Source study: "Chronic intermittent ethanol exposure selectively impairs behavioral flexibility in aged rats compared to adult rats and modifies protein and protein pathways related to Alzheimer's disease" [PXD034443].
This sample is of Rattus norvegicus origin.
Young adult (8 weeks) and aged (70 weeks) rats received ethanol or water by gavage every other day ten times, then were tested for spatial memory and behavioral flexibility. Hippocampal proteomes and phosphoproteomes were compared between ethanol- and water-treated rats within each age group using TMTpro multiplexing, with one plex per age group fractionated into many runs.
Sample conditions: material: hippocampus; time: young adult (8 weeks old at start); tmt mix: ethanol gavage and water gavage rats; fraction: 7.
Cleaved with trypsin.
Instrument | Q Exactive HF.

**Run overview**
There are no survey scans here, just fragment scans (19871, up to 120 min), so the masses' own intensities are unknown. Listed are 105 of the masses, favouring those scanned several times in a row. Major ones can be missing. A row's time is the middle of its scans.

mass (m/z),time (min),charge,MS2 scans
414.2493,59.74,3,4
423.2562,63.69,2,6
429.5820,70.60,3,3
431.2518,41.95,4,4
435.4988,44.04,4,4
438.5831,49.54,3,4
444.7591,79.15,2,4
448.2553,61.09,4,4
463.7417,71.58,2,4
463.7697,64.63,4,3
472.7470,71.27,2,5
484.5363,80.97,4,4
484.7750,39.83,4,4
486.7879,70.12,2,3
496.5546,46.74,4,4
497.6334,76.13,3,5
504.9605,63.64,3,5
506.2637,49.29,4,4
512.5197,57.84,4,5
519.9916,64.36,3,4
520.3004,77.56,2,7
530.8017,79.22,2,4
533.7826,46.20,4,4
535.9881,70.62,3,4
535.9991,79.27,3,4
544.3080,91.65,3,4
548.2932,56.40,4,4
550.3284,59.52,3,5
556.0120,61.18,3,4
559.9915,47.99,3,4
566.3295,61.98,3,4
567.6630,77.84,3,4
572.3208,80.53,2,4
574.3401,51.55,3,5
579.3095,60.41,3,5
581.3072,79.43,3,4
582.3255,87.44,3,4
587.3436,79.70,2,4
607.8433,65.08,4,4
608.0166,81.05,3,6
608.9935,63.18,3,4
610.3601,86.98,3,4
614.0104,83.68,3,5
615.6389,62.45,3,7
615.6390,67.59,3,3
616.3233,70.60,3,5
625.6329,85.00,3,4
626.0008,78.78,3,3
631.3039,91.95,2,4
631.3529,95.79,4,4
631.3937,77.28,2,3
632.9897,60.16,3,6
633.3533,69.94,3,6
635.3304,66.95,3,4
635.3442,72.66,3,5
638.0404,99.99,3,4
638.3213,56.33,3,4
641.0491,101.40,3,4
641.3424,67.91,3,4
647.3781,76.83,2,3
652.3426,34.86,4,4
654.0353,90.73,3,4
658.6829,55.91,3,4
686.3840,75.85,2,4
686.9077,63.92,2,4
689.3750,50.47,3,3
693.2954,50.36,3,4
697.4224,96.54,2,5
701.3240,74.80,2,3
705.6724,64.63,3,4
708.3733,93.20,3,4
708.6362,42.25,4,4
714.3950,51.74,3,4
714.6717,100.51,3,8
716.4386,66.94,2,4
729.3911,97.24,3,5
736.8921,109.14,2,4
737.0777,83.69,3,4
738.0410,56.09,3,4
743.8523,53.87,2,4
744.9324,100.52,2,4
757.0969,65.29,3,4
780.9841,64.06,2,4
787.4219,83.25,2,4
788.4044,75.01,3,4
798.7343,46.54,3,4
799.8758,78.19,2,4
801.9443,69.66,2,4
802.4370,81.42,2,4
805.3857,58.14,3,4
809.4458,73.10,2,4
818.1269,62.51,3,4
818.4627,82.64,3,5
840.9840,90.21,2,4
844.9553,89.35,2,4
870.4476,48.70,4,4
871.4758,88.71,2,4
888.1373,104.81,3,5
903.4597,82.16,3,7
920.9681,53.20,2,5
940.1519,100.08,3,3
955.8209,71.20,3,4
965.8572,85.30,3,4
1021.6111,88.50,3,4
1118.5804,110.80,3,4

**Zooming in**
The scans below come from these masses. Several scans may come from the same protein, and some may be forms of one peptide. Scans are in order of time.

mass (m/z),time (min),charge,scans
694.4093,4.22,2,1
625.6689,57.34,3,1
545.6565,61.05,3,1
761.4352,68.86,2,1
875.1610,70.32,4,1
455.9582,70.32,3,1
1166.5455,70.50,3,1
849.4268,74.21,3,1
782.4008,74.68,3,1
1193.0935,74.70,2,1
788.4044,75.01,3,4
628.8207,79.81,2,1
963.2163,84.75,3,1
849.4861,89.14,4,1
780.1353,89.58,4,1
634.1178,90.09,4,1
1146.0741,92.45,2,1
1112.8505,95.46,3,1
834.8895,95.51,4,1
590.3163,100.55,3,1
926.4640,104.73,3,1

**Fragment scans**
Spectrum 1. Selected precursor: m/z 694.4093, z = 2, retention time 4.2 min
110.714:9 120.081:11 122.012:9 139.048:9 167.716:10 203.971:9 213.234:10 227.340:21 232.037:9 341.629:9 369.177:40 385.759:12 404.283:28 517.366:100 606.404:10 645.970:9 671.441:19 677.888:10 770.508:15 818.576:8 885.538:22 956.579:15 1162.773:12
Peptide: (tmtpro)-VLPGVDALSNV (prob. 99%)
Source protein: Phosphoglycerate kinase 1 (Pgk1, P16617)
Fragment annotation:
369.177	int(PGVD)
404.283	b1
517.366	b2
671.441	b4
770.508	b5
885.538	b6
956.579	b7

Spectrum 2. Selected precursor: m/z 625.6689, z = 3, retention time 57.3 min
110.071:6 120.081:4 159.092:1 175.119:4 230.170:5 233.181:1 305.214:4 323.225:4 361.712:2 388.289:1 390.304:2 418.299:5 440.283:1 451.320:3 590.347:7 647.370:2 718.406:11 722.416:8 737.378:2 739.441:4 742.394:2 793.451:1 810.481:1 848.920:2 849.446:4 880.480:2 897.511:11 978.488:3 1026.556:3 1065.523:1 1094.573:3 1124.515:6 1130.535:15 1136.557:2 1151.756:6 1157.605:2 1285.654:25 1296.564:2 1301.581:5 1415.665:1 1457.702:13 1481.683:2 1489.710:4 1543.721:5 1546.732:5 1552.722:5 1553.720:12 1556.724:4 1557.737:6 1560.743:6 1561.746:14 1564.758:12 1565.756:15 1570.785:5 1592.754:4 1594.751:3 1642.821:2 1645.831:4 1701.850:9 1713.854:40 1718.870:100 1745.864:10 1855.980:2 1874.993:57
Peptide: no confident match

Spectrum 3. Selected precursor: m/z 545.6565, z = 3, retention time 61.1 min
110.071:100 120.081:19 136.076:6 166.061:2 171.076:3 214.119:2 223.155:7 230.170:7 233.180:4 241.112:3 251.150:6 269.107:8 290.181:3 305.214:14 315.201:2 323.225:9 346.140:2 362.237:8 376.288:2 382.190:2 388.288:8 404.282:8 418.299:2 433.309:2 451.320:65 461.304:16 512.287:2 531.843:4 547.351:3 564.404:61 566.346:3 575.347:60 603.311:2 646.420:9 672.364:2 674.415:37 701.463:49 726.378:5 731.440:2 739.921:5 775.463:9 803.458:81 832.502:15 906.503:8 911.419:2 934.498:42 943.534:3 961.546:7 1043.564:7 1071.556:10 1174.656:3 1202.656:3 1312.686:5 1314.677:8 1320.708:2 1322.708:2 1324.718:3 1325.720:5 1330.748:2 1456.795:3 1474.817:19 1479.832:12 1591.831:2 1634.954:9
Peptide: (tmtpro)-GVNVEMHLK(tmtpro) (prob. 99%)
Source protein: Gap junction alpha-1 protein (Gja1, P08050)
Fragment annotation:
110.071	immonium H
214.119	int(VN)
223.155	int(HL-CO)
241.112	int(MH-CO)
251.150	int(HL)
269.107	int(MH)
305.214	whole tag
362.237	b1
382.190	int(MHL)
433.309	a2
451.320	y1
461.304	b2
547.351	a3
564.404	y2
575.347	b3
646.420	a4
674.415	b4
701.463	y3
775.463	a5
803.458	b5
832.502	y4
906.503	a6
934.498	b6
943.534	y5-H2O
961.546	y5
1043.564	a7
1071.556	b7
1174.656	y7
1634.954	prec

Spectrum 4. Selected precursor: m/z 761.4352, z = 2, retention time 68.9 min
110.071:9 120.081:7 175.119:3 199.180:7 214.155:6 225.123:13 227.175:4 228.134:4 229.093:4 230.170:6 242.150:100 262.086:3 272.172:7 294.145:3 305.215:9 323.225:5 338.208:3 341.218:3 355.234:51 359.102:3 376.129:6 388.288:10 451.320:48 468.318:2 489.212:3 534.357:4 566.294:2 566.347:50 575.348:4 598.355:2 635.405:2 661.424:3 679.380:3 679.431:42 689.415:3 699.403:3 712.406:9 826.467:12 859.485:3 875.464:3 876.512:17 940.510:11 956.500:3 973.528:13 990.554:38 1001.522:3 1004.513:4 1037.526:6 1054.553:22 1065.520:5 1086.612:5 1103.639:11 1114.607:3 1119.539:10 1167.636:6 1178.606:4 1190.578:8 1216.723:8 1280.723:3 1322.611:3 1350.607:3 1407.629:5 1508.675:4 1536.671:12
Peptide: IQLINNM(ox)LDK(tmtpro) (prob. 99%)
Source protein: Phosphoglycerate kinase 1 (Pgk1, P16617)
Fragment annotation:
199.180	int(LI-CO)
214.155	a2
225.123	b2-NH3
227.175	int(LI)
228.134	int(IN)
229.093	int(NN)
242.150	b2
262.086	int(NM(ox))
305.215	whole tag
338.208	b3-NH3
341.218	int(LIN)
355.234	b3
376.129	int(NNM(ox))
451.320	y1
468.318	b4
489.212	int(INNM(ox))
566.347	y2
661.424	y3-H2O
679.380	b6-NH3
679.431	y3
826.467	y4
876.512	y5-CH4SO
940.510	y5
990.554	y6-CH4SO
1037.526	y6-NH3
1054.553	y6
1103.639	y7-CH4SO
1167.636	y7
1216.723	y8-CH4SO
1280.723	y8

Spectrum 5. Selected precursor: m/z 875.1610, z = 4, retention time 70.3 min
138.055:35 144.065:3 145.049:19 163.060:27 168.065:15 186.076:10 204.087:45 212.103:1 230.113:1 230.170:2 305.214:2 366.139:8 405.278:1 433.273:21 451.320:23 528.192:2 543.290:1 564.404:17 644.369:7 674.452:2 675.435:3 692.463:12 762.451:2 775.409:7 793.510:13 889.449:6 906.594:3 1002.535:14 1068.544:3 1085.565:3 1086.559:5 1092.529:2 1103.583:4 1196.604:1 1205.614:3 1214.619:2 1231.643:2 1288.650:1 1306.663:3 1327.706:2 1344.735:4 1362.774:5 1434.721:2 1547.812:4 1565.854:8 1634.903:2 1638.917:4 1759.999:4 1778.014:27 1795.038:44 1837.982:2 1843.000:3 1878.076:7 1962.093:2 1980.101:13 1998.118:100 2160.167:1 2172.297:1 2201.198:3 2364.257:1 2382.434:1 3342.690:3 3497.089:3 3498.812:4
Peptide: (tmtpro)-QPNMN(HexNAc2Hex8)LTQLK(tmtpro) (prob. 90%)
Source protein: Serum paraoxonase/arylesterase 2 (Pon2, Q6AXM8)
Fragment annotation:
138.055	HexNAc fragment
144.065	HexNAc fragment
168.065	HexNAc-2H2O
186.076	HexNAc-H2O
204.087	HexNAc
212.103	int(PN)
230.113	int(TQ)
305.214	whole tag
366.139	HexHexNAc
405.278	a1
433.273	b1
451.320	y1
528.192	Hex2HexNAc
564.404	y2
644.369	b3
674.452	y3-H2O
675.435	y3-NH3
692.463	y3
775.409	b4
793.510	y4
889.449	b5
906.594	y5
1002.535	b6
1085.565	b7-H2O
1086.559	b7-NH3
1103.583	b7
1214.619	b8-NH3
1231.643	b8
1327.706	b9-NH3
1344.735	b9
1362.774	y9
1795.038	Y0
1998.118	Y1
2201.198	Y2

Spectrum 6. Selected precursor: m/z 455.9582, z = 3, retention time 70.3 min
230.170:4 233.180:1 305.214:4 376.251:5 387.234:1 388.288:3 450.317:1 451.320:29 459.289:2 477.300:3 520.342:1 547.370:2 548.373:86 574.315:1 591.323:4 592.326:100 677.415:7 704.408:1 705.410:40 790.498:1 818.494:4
Peptide: (tmtpro)-ATDILPK(tmtpro) (prob. 99%)
Source protein: Heat shock protein 75 kDa, mitochondrial (Trap1, Q5XHZ0)
Fragment annotation:
305.214	whole tag
376.251	b1
451.320	y1
459.289	b2-H2O
477.300	b2
548.373	y2
574.315	b3-H2O
592.326	b3
677.415	a4
705.410	b4
790.498	a5
818.494	b5

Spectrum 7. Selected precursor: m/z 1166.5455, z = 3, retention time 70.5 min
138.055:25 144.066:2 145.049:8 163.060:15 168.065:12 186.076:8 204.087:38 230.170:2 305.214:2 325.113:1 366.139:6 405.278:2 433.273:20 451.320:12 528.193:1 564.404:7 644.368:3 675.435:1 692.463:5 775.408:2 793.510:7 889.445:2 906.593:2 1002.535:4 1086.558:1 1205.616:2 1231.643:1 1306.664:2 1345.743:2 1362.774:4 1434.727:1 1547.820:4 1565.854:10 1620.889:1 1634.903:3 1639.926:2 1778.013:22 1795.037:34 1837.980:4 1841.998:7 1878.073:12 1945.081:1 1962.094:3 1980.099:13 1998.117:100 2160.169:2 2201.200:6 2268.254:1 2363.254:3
Peptide: (tmtpro)-QPNMN(HexNAc2Hex8)LTQLK(tmtpro) (prob. 90%)
Source protein: Serum paraoxonase/arylesterase 2 (Pon2, Q6AXM8)
Fragment annotation:
138.055	HexNAc fragment
144.066	HexNAc fragment
168.065	HexNAc-2H2O
186.076	HexNAc-H2O
204.087	HexNAc
305.214	whole tag
366.139	HexHexNAc
405.278	a1
433.273	b1
451.320	y1
528.193	Hex2HexNAc
564.404	y2
644.368	b3
675.435	y3-NH3
692.463	y3
775.408	b4
793.510	y4
889.445	b5
906.593	y5
1002.535	b6
1086.558	b7-NH3
1231.643	b8
1345.743	y9-NH3
1362.774	y9
1795.037	Y0
1998.117	Y1
2201.200	Y2
2363.254	Y3

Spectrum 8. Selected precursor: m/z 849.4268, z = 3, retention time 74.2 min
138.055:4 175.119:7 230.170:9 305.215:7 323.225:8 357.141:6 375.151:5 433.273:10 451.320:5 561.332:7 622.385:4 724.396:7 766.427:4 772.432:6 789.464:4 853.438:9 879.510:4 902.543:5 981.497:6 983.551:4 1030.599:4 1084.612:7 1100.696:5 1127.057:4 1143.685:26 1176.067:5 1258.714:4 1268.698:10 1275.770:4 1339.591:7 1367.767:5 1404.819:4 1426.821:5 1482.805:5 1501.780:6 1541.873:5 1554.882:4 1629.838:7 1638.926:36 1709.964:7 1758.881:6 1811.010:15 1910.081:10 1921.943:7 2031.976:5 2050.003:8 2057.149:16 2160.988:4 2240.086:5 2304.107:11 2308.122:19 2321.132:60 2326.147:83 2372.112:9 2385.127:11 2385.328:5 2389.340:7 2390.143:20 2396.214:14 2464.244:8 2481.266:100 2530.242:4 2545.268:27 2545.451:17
Peptide: unknown
A peptide near this m/z would explain some peaks: (tmtpro)-YSLK(tmtpro)PNDQILAEDK(tmtpro) [z=3] - y1 451.320, y4 766.427, y5 879.510, b4 1100.696, b7 1426.821, b8 1554.882

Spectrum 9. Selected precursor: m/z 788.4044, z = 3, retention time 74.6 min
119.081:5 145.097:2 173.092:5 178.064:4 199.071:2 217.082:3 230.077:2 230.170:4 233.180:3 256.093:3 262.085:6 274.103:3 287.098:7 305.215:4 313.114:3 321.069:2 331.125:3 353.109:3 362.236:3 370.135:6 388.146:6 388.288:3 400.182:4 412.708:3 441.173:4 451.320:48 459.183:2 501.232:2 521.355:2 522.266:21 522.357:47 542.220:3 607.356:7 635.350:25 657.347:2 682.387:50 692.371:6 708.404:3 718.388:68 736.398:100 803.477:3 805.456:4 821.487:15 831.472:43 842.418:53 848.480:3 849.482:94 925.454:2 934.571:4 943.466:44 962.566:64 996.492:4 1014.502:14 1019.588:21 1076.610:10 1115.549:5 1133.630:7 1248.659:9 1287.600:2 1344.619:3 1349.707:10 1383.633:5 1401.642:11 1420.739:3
Peptide: (tmtpro)-GC(cam)ITIIGGGDTATC(cam)C(cam)AK(tmtpro) (prob. 99%)
Source protein: Phosphoglycerate kinase 1 (Pgk1, P16617)
Fragment annotation:
145.097	int(TA-CO)
173.092	int(TA)
199.071	int(DT-H2O)
217.082	int(DT)
230.077	int(GGD)
256.093	int(GDT-H2O)
262.085	int(TC(cam))
274.103	int(GDT)
287.098	int(GGGD)
305.215	whole tag
321.069	int(C(cam)C(cam))
331.125	int(GGDT)
362.236	b1
451.320	y1
522.266	b2
522.357	y2
607.356	a3
635.350	b3
682.387	y3
708.404	a4
718.388	b4-H2O
736.398	b4
821.487	a5
831.472	b5-H2O
842.418	y4
849.482	b5
925.454	y5-H2O
934.571	a6
943.466	y5
962.566	b6
996.492	y6-H2O
1014.502	y6
1019.588	b7
1076.610	b8
1115.549	y7
1133.630	b9
1248.659	b10
1287.600	y9
1344.619	y10
1349.707	b11
1383.633	y11-H2O
1401.642	y11
1420.739	b12

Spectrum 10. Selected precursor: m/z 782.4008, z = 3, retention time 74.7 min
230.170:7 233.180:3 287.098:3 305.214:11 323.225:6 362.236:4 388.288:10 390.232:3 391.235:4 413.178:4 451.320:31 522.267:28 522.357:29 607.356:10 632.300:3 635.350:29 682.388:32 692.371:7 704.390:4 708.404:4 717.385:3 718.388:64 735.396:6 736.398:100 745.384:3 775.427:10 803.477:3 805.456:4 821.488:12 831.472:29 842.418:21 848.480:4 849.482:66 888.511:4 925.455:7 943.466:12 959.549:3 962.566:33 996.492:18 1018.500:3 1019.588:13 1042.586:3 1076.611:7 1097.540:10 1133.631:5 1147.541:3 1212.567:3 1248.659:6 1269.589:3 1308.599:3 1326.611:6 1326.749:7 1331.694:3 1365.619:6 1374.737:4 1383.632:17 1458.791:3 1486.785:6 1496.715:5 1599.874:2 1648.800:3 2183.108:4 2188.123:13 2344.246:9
Relative to scan 9, this peptide measures about 18.01 Da lighter. Recurring here: that scan's b8, b9, b10, y1, y2, y3, y4 and y5. Shifted by that mass: that scan's b11 to 1331.694, y7 to 1097.540, y9 to 1269.589, y10 to 1326.611, y11 to 1383.632.
Peptide: (tmtpro)-GC(cam)ITIIGGGDT(-h2o)ATC(cam)C(cam)AK(tmtpro) (prob. 55%) or (tmtpro)-GC(cam)ITIIGGGDTAT(-h2o)C(cam)C(cam)AK(tmtpro) (prob. 25%)
Source protein: Phosphoglycerate kinase 1 (Pgk1, P16617), if the peptide is right
Fragment annotation, taking the likeliest candidate:
287.098	int(GGGD)
305.214	whole tag
362.236	b1
451.320	y1
522.267	b2
522.357	y2
607.356	a3
635.350	b3
682.388	y3
708.404	a4
718.388	b4-H2O
736.398	b4
821.488	a5
831.472	b5-H2O
842.418	y4
849.482	b5
925.455	y5-H2O
943.466	y5
962.566	b6
996.492	y6-H2O
1019.588	b7
1076.611	b8
1097.540	y7
1133.631	b9
1212.567	y8
1248.659	b10
1269.589	y9
1308.599	y10-H2O
1326.611	y10
1331.694	b11
1365.619	y11-H2O
1383.632	y11
1496.715	y12

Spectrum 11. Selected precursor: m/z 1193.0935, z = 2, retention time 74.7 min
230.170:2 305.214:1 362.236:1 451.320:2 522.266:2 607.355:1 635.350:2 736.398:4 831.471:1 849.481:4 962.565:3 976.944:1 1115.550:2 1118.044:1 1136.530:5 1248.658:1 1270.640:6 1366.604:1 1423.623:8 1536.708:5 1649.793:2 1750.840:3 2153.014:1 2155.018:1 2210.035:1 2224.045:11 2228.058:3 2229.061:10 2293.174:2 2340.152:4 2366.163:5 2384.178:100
Against scan 9, this peptide measures about 21.98 Da heavier. Recurring here: that scan's b1, b2, b3, b4, b5, b6, y1 and y7. Moved by the same mass: that scan's b10 to 1270.640, y10 to 1366.604, y11 to 1423.623.
Peptide: (tmtpro)-GC(cam)ITIIGGGDTATC(cam)C(cam)AK(tmtpro) with a sodium ion in place of a proton (+21.982 Da); the site is not settled (prob. 90%)
Source protein: Phosphoglycerate kinase 1 (Pgk1, P16617)
Fragment annotation:
305.214	whole tag
362.236	b1
451.320	y1
522.266	b2
607.355	a3
635.350	b3
736.398	b4
831.471	b5-H2O
849.481	b5
962.565	b6
1115.550	y7
1270.640	b10
1366.604	y10
1423.623	y11
1536.708	y12
1649.793	y13
1750.840	y14

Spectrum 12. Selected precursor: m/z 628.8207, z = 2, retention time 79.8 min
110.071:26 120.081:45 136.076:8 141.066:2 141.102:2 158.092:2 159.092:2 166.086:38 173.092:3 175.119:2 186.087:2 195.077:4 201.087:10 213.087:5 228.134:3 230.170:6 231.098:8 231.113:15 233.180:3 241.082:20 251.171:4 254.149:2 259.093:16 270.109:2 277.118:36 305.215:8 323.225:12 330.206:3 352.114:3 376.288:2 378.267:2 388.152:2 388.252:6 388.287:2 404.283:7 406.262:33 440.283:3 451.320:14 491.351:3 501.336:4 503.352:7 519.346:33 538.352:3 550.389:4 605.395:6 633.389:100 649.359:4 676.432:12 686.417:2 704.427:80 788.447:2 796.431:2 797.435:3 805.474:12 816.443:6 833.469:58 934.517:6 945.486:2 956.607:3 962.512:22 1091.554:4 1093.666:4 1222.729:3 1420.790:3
Peptide: (tmtpro)-TLNAEEEF (prob. 99%)
Source protein: threonine--tRNA ligase (Tars3, A0A8I6AAW1)
Fragment annotation:
120.081	immonium F
158.092	int(NA-CO)
166.086	y1
173.092	int(AE-CO)
186.087	int(NA)
201.087	int(AE)
228.134	int(LN)
231.098	int(EE-CO)
241.082	int(EE-H2O)
259.093	int(EE)
277.118	y2-H2O
305.215	whole tag
378.267	a1
406.262	b1
491.351	a2
501.336	b2-H2O
519.346	b2
605.395	a3
633.389	b3
676.432	a4
686.417	b4-H2O
704.427	b4
805.474	a5
816.443	b5-NH3
833.469	b5
934.517	a6
945.486	b6-NH3
962.512	b6
1091.554	b7

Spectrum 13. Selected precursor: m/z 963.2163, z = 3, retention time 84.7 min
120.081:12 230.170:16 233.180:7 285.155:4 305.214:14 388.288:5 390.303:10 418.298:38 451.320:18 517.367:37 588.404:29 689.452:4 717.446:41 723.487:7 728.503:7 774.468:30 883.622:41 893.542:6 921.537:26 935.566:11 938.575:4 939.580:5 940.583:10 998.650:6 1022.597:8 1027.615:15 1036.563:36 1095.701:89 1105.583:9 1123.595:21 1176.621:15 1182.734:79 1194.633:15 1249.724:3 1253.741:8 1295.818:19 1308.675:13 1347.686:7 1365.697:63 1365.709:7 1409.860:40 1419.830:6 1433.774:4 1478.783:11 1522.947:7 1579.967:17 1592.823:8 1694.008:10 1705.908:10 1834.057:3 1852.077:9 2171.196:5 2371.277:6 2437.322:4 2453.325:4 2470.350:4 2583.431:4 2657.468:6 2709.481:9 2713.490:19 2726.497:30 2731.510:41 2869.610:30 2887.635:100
Peptide: (tmtpro)-LVAEGFDSANGINISPDK(tmtpro)K(tmtpro) (prob. 99%)
Source protein: Serum paraoxonase/arylesterase 2 (Pon2, Q6AXM8)
Fragment annotation:
120.081	immonium F
285.155	int(NGI)
305.214	whole tag
390.303	a1
418.298	b1
451.320	y1
517.367	b2
588.404	b3
689.452	a4
717.446	b4
774.468	b5
883.622	y2
893.542	a6
921.537	b6
998.650	y3
1036.563	b7
1095.701	y4
1105.583	b8-H2O
1123.595	b8
1176.621	b9-H2O
1182.734	y5
1194.633	b9
1295.818	y6
1308.675	b10
1347.686	b11-H2O
1365.697	b11
1409.860	y7
1478.783	b12
1522.947	y8
1579.967	y9
1592.823	b13
1694.008	y10
1705.908	b14
1834.057	y12-H2O
1852.077	y12
2171.196	y15
2371.277	y17
2437.322	b18
2453.325	y18-NH3
2470.350	y18
2887.635	prec

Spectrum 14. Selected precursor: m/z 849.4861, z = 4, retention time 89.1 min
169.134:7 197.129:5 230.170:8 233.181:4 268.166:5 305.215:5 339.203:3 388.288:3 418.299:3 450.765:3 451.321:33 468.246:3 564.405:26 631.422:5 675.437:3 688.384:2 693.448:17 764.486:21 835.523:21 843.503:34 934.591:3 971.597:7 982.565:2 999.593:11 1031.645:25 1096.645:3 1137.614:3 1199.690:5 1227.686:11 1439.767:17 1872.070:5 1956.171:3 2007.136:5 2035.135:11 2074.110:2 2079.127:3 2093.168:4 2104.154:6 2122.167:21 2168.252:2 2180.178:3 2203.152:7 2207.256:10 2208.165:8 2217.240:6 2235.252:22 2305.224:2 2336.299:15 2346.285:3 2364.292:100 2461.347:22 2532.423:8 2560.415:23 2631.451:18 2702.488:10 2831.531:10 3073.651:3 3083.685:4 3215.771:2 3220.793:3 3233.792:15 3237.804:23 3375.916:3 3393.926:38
Peptide: (tmtpro)-LGRPDGVPMPDK(tmtpro)YSLEPVAAELK(tmtpro) (prob. 99%)
Source protein: Phosphoglycerate kinase 1 (Pgk1, P16617)
Fragment annotation:
169.134	int(VP-CO)
197.129	int(VP)
268.166	int(PVA)
305.215	whole tag
339.203	int(PVAA)
418.299	b1
450.765	b6++
451.321	y1
468.246	int(PVAAE)
564.405	y2
631.422	b3
675.437	y3-H2O
693.448	y3
764.486	y4
835.523	y5
843.503	b5
934.591	y6
971.597	a7
982.565	b7-NH3
999.593	b7
1031.645	y7
1096.645	b8
1199.690	a9
1227.686	b9
1439.767	b11
1872.070	b12
1956.171	y12
2007.136	a13
2035.135	b13
2104.154	b14-H2O
2122.167	b14
2168.252	y14
2207.256	a15
2217.240	b15-H2O
2235.252	b15
2336.299	a16
2346.285	b16-H2O
2364.292	b16
2461.347	b17
2532.423	a18
2560.415	b18
2631.451	b19
2702.488	b20
2831.531	b21

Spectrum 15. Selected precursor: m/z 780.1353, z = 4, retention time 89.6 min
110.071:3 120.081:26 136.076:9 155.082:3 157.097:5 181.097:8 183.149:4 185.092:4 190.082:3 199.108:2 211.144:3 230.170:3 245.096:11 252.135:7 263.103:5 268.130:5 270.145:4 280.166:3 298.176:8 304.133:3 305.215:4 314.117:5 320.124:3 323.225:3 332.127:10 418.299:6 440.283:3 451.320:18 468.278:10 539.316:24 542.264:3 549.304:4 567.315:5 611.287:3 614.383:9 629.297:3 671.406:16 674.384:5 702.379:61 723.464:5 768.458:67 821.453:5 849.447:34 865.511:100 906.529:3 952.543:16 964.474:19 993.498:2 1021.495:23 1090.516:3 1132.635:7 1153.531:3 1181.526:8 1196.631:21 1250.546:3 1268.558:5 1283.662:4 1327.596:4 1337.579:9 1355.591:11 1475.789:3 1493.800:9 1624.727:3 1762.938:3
Peptide: (tmtpro)-YAYFN(deam)GC(cam)SSPTAPLSPM(ox)SPPGYK(tmtpro) (prob. 85%) or (tmtpro)-YAYFN(deam)GC(cam)SSPTAPLSP(ox)MSPPGYK(tmtpro) (prob. 15%)
Source protein: Gap junction alpha-1 protein (Gja1, P08050)
Fragment annotation, taking the likeliest candidate:
120.081	immonium F
136.076	immonium Y
155.082	int(PG)
157.097	int(SP-CO)
181.097	int(PT-H2O)
183.149	int(PL-CO)
185.092	int(SP)
199.108	int(PT)
211.144	int(PL)
245.096	int(PM(ox))
252.135	int(PPG)
263.103	int(FN(deam))
270.145	int(PTA)
280.166	int(PLS-H2O)
298.176	int(PLS)
305.215	whole tag
314.117	int(SPM(ox)-H2O)
320.124	int(FN(deam)G)
332.127	int(SPM(ox))
440.283	a1
451.320	y1
468.278	b1
539.316	b2
542.264	int(PLSPM(ox))
567.315	int(PTAPLS)
614.383	y2
629.297	int(PLSPM(ox)S)
671.406	y3
674.384	a3
702.379	b3
768.458	y4
821.453	a4
849.447	b4
865.511	y5
952.543	y6
964.474	b5
993.498	a6
1021.495	b6
1132.635	y8-CH4SO
1153.531	a7
1181.526	b7
1196.631	y8
1250.546	b8-H2O
1268.558	b8
1283.662	y9
1327.596	a9
1337.579	b9-H2O
1355.591	b9
1475.789	y11-H2O
1493.800	y11
1624.727	b12
1762.938	y14

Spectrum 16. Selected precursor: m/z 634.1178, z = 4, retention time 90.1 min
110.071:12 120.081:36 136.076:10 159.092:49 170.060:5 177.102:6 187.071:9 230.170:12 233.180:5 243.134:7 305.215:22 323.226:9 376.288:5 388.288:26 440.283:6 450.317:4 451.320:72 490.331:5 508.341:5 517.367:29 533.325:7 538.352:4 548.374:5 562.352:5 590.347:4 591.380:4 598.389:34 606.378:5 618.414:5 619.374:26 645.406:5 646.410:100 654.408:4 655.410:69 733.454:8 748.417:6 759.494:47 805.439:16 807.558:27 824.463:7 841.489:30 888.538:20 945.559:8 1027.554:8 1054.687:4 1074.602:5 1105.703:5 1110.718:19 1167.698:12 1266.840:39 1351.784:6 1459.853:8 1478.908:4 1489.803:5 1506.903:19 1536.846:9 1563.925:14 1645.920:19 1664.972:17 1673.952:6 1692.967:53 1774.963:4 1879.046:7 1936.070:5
Peptide: (tmtpro)-VLELEGEK(tmtpro)GEWGFK(tmtpro) (prob. 99%)
Source protein: COP9 signalosome complex subunit 2 (Cops2, P61203)
Fragment annotation:
120.081	immonium F
159.092	immonium W
187.071	int(EG)
243.134	int(LE)
305.215	whole tag
376.288	a1
451.320	y1
490.331	int(K(tmtpro)G)
517.367	b2
562.352	int(EK(tmtpro))
598.389	y2
618.414	a3
619.374	int(GEK(tmtpro))
646.410	b3
655.410	y3
748.417	int(EGEK(tmtpro))
759.494	b4
824.463	y4-NH3
841.489	y4
888.538	b5
945.559	b6
1027.554	y6
1074.602	b7
1459.853	y7
1478.908	a8
1506.903	b8
1563.925	b9
1645.920	y9
1664.972	a10
1692.967	b10
1774.963	y10
1879.046	b11
1936.070	b12

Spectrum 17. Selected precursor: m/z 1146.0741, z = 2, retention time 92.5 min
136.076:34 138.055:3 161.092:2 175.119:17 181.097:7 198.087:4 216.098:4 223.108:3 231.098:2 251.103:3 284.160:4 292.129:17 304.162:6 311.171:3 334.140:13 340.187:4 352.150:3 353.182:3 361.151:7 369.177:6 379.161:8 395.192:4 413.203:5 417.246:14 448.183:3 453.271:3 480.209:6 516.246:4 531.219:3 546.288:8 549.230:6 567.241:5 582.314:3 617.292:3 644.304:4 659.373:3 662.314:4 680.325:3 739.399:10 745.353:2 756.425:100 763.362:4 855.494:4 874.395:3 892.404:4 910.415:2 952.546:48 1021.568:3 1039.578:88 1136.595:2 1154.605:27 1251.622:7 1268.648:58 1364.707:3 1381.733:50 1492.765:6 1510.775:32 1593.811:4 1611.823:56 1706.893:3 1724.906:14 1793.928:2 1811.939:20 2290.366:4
Peptide: TSYQSLTELNDSPVPLELER (prob. 99%)
Source protein: Syntaxin binding protein 5L (Stxbp5l, D3ZU84)
Fragment annotation:
136.076	immonium Y
161.092	a2
175.119	y1
198.087	int(QS-H2O)
216.098	int(QS)
223.108	int(SY-CO)
231.098	int(TE)
251.103	int(SY)
284.160	int(SPV)
292.129	int(YQ)
304.162	y2
334.140	b3-H2O
340.187	int(PLE)
352.150	b3
361.151	int(SYQ-H2O)
379.161	int(SYQ)
417.246	y3
453.271	int(PLEL)
480.209	b4
546.288	y4
549.230	b5-H2O
567.241	b5
582.314	int(PLELE)
659.373	y5
662.314	b6-H2O
680.325	b6
739.399	y6-NH3
756.425	y6
763.362	b7-H2O
855.494	y7
892.404	b8-H2O
910.415	b8
952.546	y8
1021.568	y9-H2O
1039.578	y9
1136.595	y10-H2O
1154.605	y10
1251.622	y11-NH3
1268.648	y11
1364.707	y12-NH3
1381.733	y12
1492.765	y13-H2O
1510.775	y13
1593.811	y14-H2O
1611.823	y14
1706.893	y15-H2O
1724.906	y15
1793.928	y16-H2O
1811.939	y16

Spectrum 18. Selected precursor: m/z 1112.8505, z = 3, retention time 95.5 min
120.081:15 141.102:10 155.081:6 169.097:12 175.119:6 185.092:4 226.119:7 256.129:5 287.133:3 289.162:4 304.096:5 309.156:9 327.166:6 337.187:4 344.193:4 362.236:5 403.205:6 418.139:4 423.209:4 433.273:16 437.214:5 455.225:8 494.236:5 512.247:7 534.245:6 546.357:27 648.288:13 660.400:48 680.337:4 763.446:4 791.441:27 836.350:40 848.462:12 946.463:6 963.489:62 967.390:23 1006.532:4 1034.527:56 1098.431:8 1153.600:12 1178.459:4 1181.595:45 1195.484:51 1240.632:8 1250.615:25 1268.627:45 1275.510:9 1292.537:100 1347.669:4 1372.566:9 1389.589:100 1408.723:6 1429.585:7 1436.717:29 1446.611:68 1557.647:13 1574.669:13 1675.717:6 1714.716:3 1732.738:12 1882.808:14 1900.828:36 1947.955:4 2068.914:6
Peptide: (tmtpro)-GAINMGDAFSPAPAGTQGPPPMMGMNMNNR (prob. 99%)
Source protein: Paraspeckle component 1 (Pspc1, Q4KLH4)
Fragment annotation:
120.081	immonium F
141.102	int(PA-CO)
155.081	int(GP)
169.097	int(PA)
175.119	y1
185.092	int(SP)
226.119	int(PAG)
256.129	int(SPA)
287.133	int(GTQ)
289.162	y2
304.096	int(MGD)
327.166	int(PAGT)
337.187	int(PAPA)
362.236	b1
403.205	y3
418.139	int(NMGD)
423.209	int(PPPM)
433.273	b2
455.225	int(PAGTQ)
512.247	int(PAGTQG)
534.245	y4
546.357	b3
648.288	y5
660.400	b4
763.446	a5
791.441	b5
836.350	y7
848.462	b6
946.463	b7-NH3
963.489	b7
967.390	y8
1006.532	a8
1034.527	b8
1098.431	y9
1153.600	a9
1178.459	y10-NH3
1181.595	b9
1195.484	y10
1240.632	a10
1250.615	b10-H2O
1268.627	b10
1275.510	y11-NH3
1292.537	y11
1347.669	b11-H2O
1372.566	y12-NH3
1389.589	y12
1408.723	a12
1429.585	y13-NH3
1436.717	b12
1446.611	y13
1557.647	y14-NH3
1574.669	y14
1675.717	y15
1714.716	y16-H2O
1732.738	y16
1882.808	y18-H2O
1900.828	y18
1947.955	b18
2068.914	y20

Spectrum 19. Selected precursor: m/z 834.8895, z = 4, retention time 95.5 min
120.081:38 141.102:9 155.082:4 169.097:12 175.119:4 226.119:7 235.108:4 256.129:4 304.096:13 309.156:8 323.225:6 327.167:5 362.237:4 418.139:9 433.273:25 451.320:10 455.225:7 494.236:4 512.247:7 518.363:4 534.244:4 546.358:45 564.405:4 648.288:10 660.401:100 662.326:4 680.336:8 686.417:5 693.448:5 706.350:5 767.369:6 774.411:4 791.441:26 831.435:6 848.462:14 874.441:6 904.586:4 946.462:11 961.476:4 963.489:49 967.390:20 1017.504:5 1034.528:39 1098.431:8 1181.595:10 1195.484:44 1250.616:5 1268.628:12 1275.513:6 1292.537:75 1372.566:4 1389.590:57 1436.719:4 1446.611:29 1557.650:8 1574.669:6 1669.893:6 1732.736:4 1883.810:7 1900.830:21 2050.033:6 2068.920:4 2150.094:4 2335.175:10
Same neutral mass as scan 18, in a different charge state and at about the same time. Shared peaks include that scan's y10, y11, y12, y13, y14, y16, y18 and y20.
Peptide: (tmtpro)-GAINMGDAFSPAPAGTQGPPPMMGMNMNNR (prob. 99%)
Source protein: Paraspeckle component 1 (Pspc1, Q4KLH4)
Fragment annotation:
120.081	immonium F
141.102	int(PA-CO)
155.082	int(GP)
169.097	int(PA)
175.119	y1
226.119	int(PAG)
235.108	int(FS)
256.129	int(SPA)
304.096	int(MGD)
327.167	int(PAGT)
362.237	b1
418.139	int(NMGD)
433.273	b2
455.225	int(PAGTQ)
512.247	int(PAGTQG)
518.363	a3
534.244	y4
546.358	b3
648.288	y5
660.401	b4
774.411	b5-NH3
791.441	b5
831.435	b6-NH3
848.462	b6
946.462	b7-NH3
963.489	b7
967.390	y8
1017.504	b8-NH3
1034.528	b8
1098.431	y9
1181.595	b9
1195.484	y10
1250.616	b10-H2O
1268.628	b10
1275.513	y11-NH3
1292.537	y11
1372.566	y12-NH3
1389.590	y12
1436.719	b12
1446.611	y13
1557.650	y14-NH3
1574.669	y14
1732.736	y16
1883.810	y18-NH3
1900.830	y18
2068.920	y20

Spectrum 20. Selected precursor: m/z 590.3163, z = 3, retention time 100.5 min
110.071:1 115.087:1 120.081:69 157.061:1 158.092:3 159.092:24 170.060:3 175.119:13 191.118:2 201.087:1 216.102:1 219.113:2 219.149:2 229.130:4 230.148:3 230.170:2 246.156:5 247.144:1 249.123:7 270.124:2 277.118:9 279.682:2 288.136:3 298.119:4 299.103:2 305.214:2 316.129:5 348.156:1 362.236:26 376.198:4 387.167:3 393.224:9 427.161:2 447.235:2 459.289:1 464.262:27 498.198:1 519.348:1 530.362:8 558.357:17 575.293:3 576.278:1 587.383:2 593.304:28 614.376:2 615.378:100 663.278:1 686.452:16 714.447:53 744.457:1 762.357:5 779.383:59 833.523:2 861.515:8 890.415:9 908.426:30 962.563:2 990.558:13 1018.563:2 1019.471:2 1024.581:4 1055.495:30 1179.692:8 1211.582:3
Peptide: (tmtpro)-GPVGVFEWEAFAR (prob. 99%)
Source protein: Phosphoglycerate kinase 1 (Pgk1, P16617)
Fragment annotation:
120.081	immonium F
158.092	y1-NH3
159.092	immonium W
175.119	y1
191.118	int(AF-CO)
201.087	int(EA)
219.113	int(AF)
219.149	int(VF-CO)
229.130	y2-NH3
246.156	y2
247.144	int(VF)
249.123	int(FE-CO)
277.118	int(FE)
288.136	int(EW-CO)
298.119	int(EW-H2O)
305.214	whole tag
316.129	int(EW)
348.156	int(EAF)
362.236	b1
376.198	y3-NH3
387.167	int(WEA)
393.224	y3
447.235	y4-NH3
459.289	b2
464.262	y4
530.362	a3
558.357	b3
575.293	y5-H2O
576.278	y5-NH3
587.383	a4
593.304	y5
615.378	b4
686.452	a5
714.447	b5
762.357	y6-NH3
779.383	y6
833.523	a6
861.515	b6
890.415	y7-H2O
908.426	y7
962.563	a7
990.558	b7
1055.495	y8
1211.582	y10

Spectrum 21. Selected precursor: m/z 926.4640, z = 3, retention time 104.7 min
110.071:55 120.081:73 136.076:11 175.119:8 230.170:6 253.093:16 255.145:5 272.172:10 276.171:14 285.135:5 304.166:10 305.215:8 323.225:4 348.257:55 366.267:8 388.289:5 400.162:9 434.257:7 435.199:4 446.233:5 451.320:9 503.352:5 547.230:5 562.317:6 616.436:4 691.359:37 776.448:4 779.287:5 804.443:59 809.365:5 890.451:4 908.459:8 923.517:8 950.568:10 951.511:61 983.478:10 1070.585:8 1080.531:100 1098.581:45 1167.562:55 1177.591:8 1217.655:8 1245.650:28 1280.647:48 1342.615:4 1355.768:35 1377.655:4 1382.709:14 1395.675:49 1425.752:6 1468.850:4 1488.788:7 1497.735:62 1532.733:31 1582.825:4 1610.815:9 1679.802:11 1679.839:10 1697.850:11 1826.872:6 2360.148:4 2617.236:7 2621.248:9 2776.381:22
Peptide: (tmtpro)-EQELFFFHDLSPGSC(cam)FFLPR (prob. 99%)
Source protein: threonine--tRNA ligase (Tars3, A0A8I6AAW1)
Fragment annotation:
110.071	immonium H
120.081	immonium F
175.119	y1
253.093	int(HD)
255.145	y2-NH3
272.172	y2
285.135	int(FH)
305.215	whole tag
400.162	int(FHD)
434.257	b1
547.230	int(FFHD)
562.317	b2
691.359	b3
776.448	a4
804.443	b4
923.517	a5
951.511	b5
983.478	y8
1070.585	a6
1080.531	y9
1098.581	b6
1167.562	y10
1217.655	a7
1245.650	b7
1280.647	y11
1377.655	y12-H2O
1382.709	b8
1395.675	y12
1497.735	b9
1532.733	y13
1582.825	a10
1610.815	b10
1679.802	y14
1679.839	b11-H2O
1697.850	b11
1826.872	y15

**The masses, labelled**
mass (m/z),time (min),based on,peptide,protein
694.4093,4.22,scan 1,(tmtpro)-VLPGVDALSNV,Pgk1
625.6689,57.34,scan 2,no label,-
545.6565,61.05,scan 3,(tmtpro)-GVNVEMHLK(tmtpro),Gja1
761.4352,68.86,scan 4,IQLINNM(ox)LDK(tmtpro),Pgk1
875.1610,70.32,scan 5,(tmtpro)-QPNMN(HexNAc2Hex8)LTQLK(tmtpro),Pon2
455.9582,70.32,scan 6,(tmtpro)-ATDILPK(tmtpro),Trap1
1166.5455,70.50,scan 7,(tmtpro)-QPNMN(HexNAc2Hex8)LTQLK(tmtpro),Pon2
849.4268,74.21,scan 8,no label,-
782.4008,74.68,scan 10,(tmtpro)-GC(cam)ITIIGGGDT(-h2o)ATC(cam)C(cam)AK(tmtpro) (uncertain),"Pgk1, if the peptide is right"
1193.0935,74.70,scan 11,"(tmtpro)-GC(cam)ITIIGGGDTATC(cam)C(cam)AK(tmtpro) and a sodium ion in place of a proton (+21.982 Da), position not fixed by the fragments",Pgk1
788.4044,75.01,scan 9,(tmtpro)-GC(cam)ITIIGGGDTATC(cam)C(cam)AK(tmtpro),Pgk1
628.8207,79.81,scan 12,(tmtpro)-TLNAEEEF,Tars3
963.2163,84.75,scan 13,(tmtpro)-LVAEGFDSANGINISPDK(tmtpro)K(tmtpro),Pon2
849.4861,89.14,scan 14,(tmtpro)-LGRPDGVPMPDK(tmtpro)YSLEPVAAELK(tmtpro),Pgk1
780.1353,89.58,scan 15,(tmtpro)-YAYFN(deam)GC(cam)SSPTAPLSPM(ox)SPPGYK(tmtpro) (site uncertain),Gja1
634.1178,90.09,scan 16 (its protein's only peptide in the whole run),(tmtpro)-VLELEGEK(tmtpro)GEWGFK(tmtpro),Cops2 (rests on one peptide)
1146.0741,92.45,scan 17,TSYQSLTELNDSPVPLELER,Stxbp5l
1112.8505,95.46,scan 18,(tmtpro)-GAINMGDAFSPAPAGTQGPPPMMGMNMNNR,Pspc1
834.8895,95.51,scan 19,(tmtpro)-GAINMGDAFSPAPAGTQGPPPMMGMNMNNR,Pspc1
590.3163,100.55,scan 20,(tmtpro)-GPVGVFEWEAFAR,Pgk1
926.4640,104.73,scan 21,(tmtpro)-EQELFFFHDLSPGSC(cam)FFLPR,Tars3

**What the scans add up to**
- Scans 1, 4, 9, 11, 14 and 20: 5 peptides of Phosphoglycerate kinase 1 (Pgk1, P16617). These scans cover residues 64-86, 221-230, 338-350, 366-382 and 407-417 of its 417 residues. Scan 10 may belong here too.
- Scans 3 and 15: 2 peptides of Gap junction alpha-1 protein (Gja1, P08050). These scans cover residues 120-128 and 265-287 of its 382 residues.
- Scans 5, 7 and 13: 2 peptides of Serum paraoxonase/arylesterase 2 (Pon2, Q6AXM8). These scans cover residues 214-232 and 250-259 of its 354 residues.
- Scans 12 and 21: 2 peptides of threonine--tRNA ligase (Tars3, A0A8I6AAW1). These scans cover residues 396-415 and 783-790 of its 790 residues.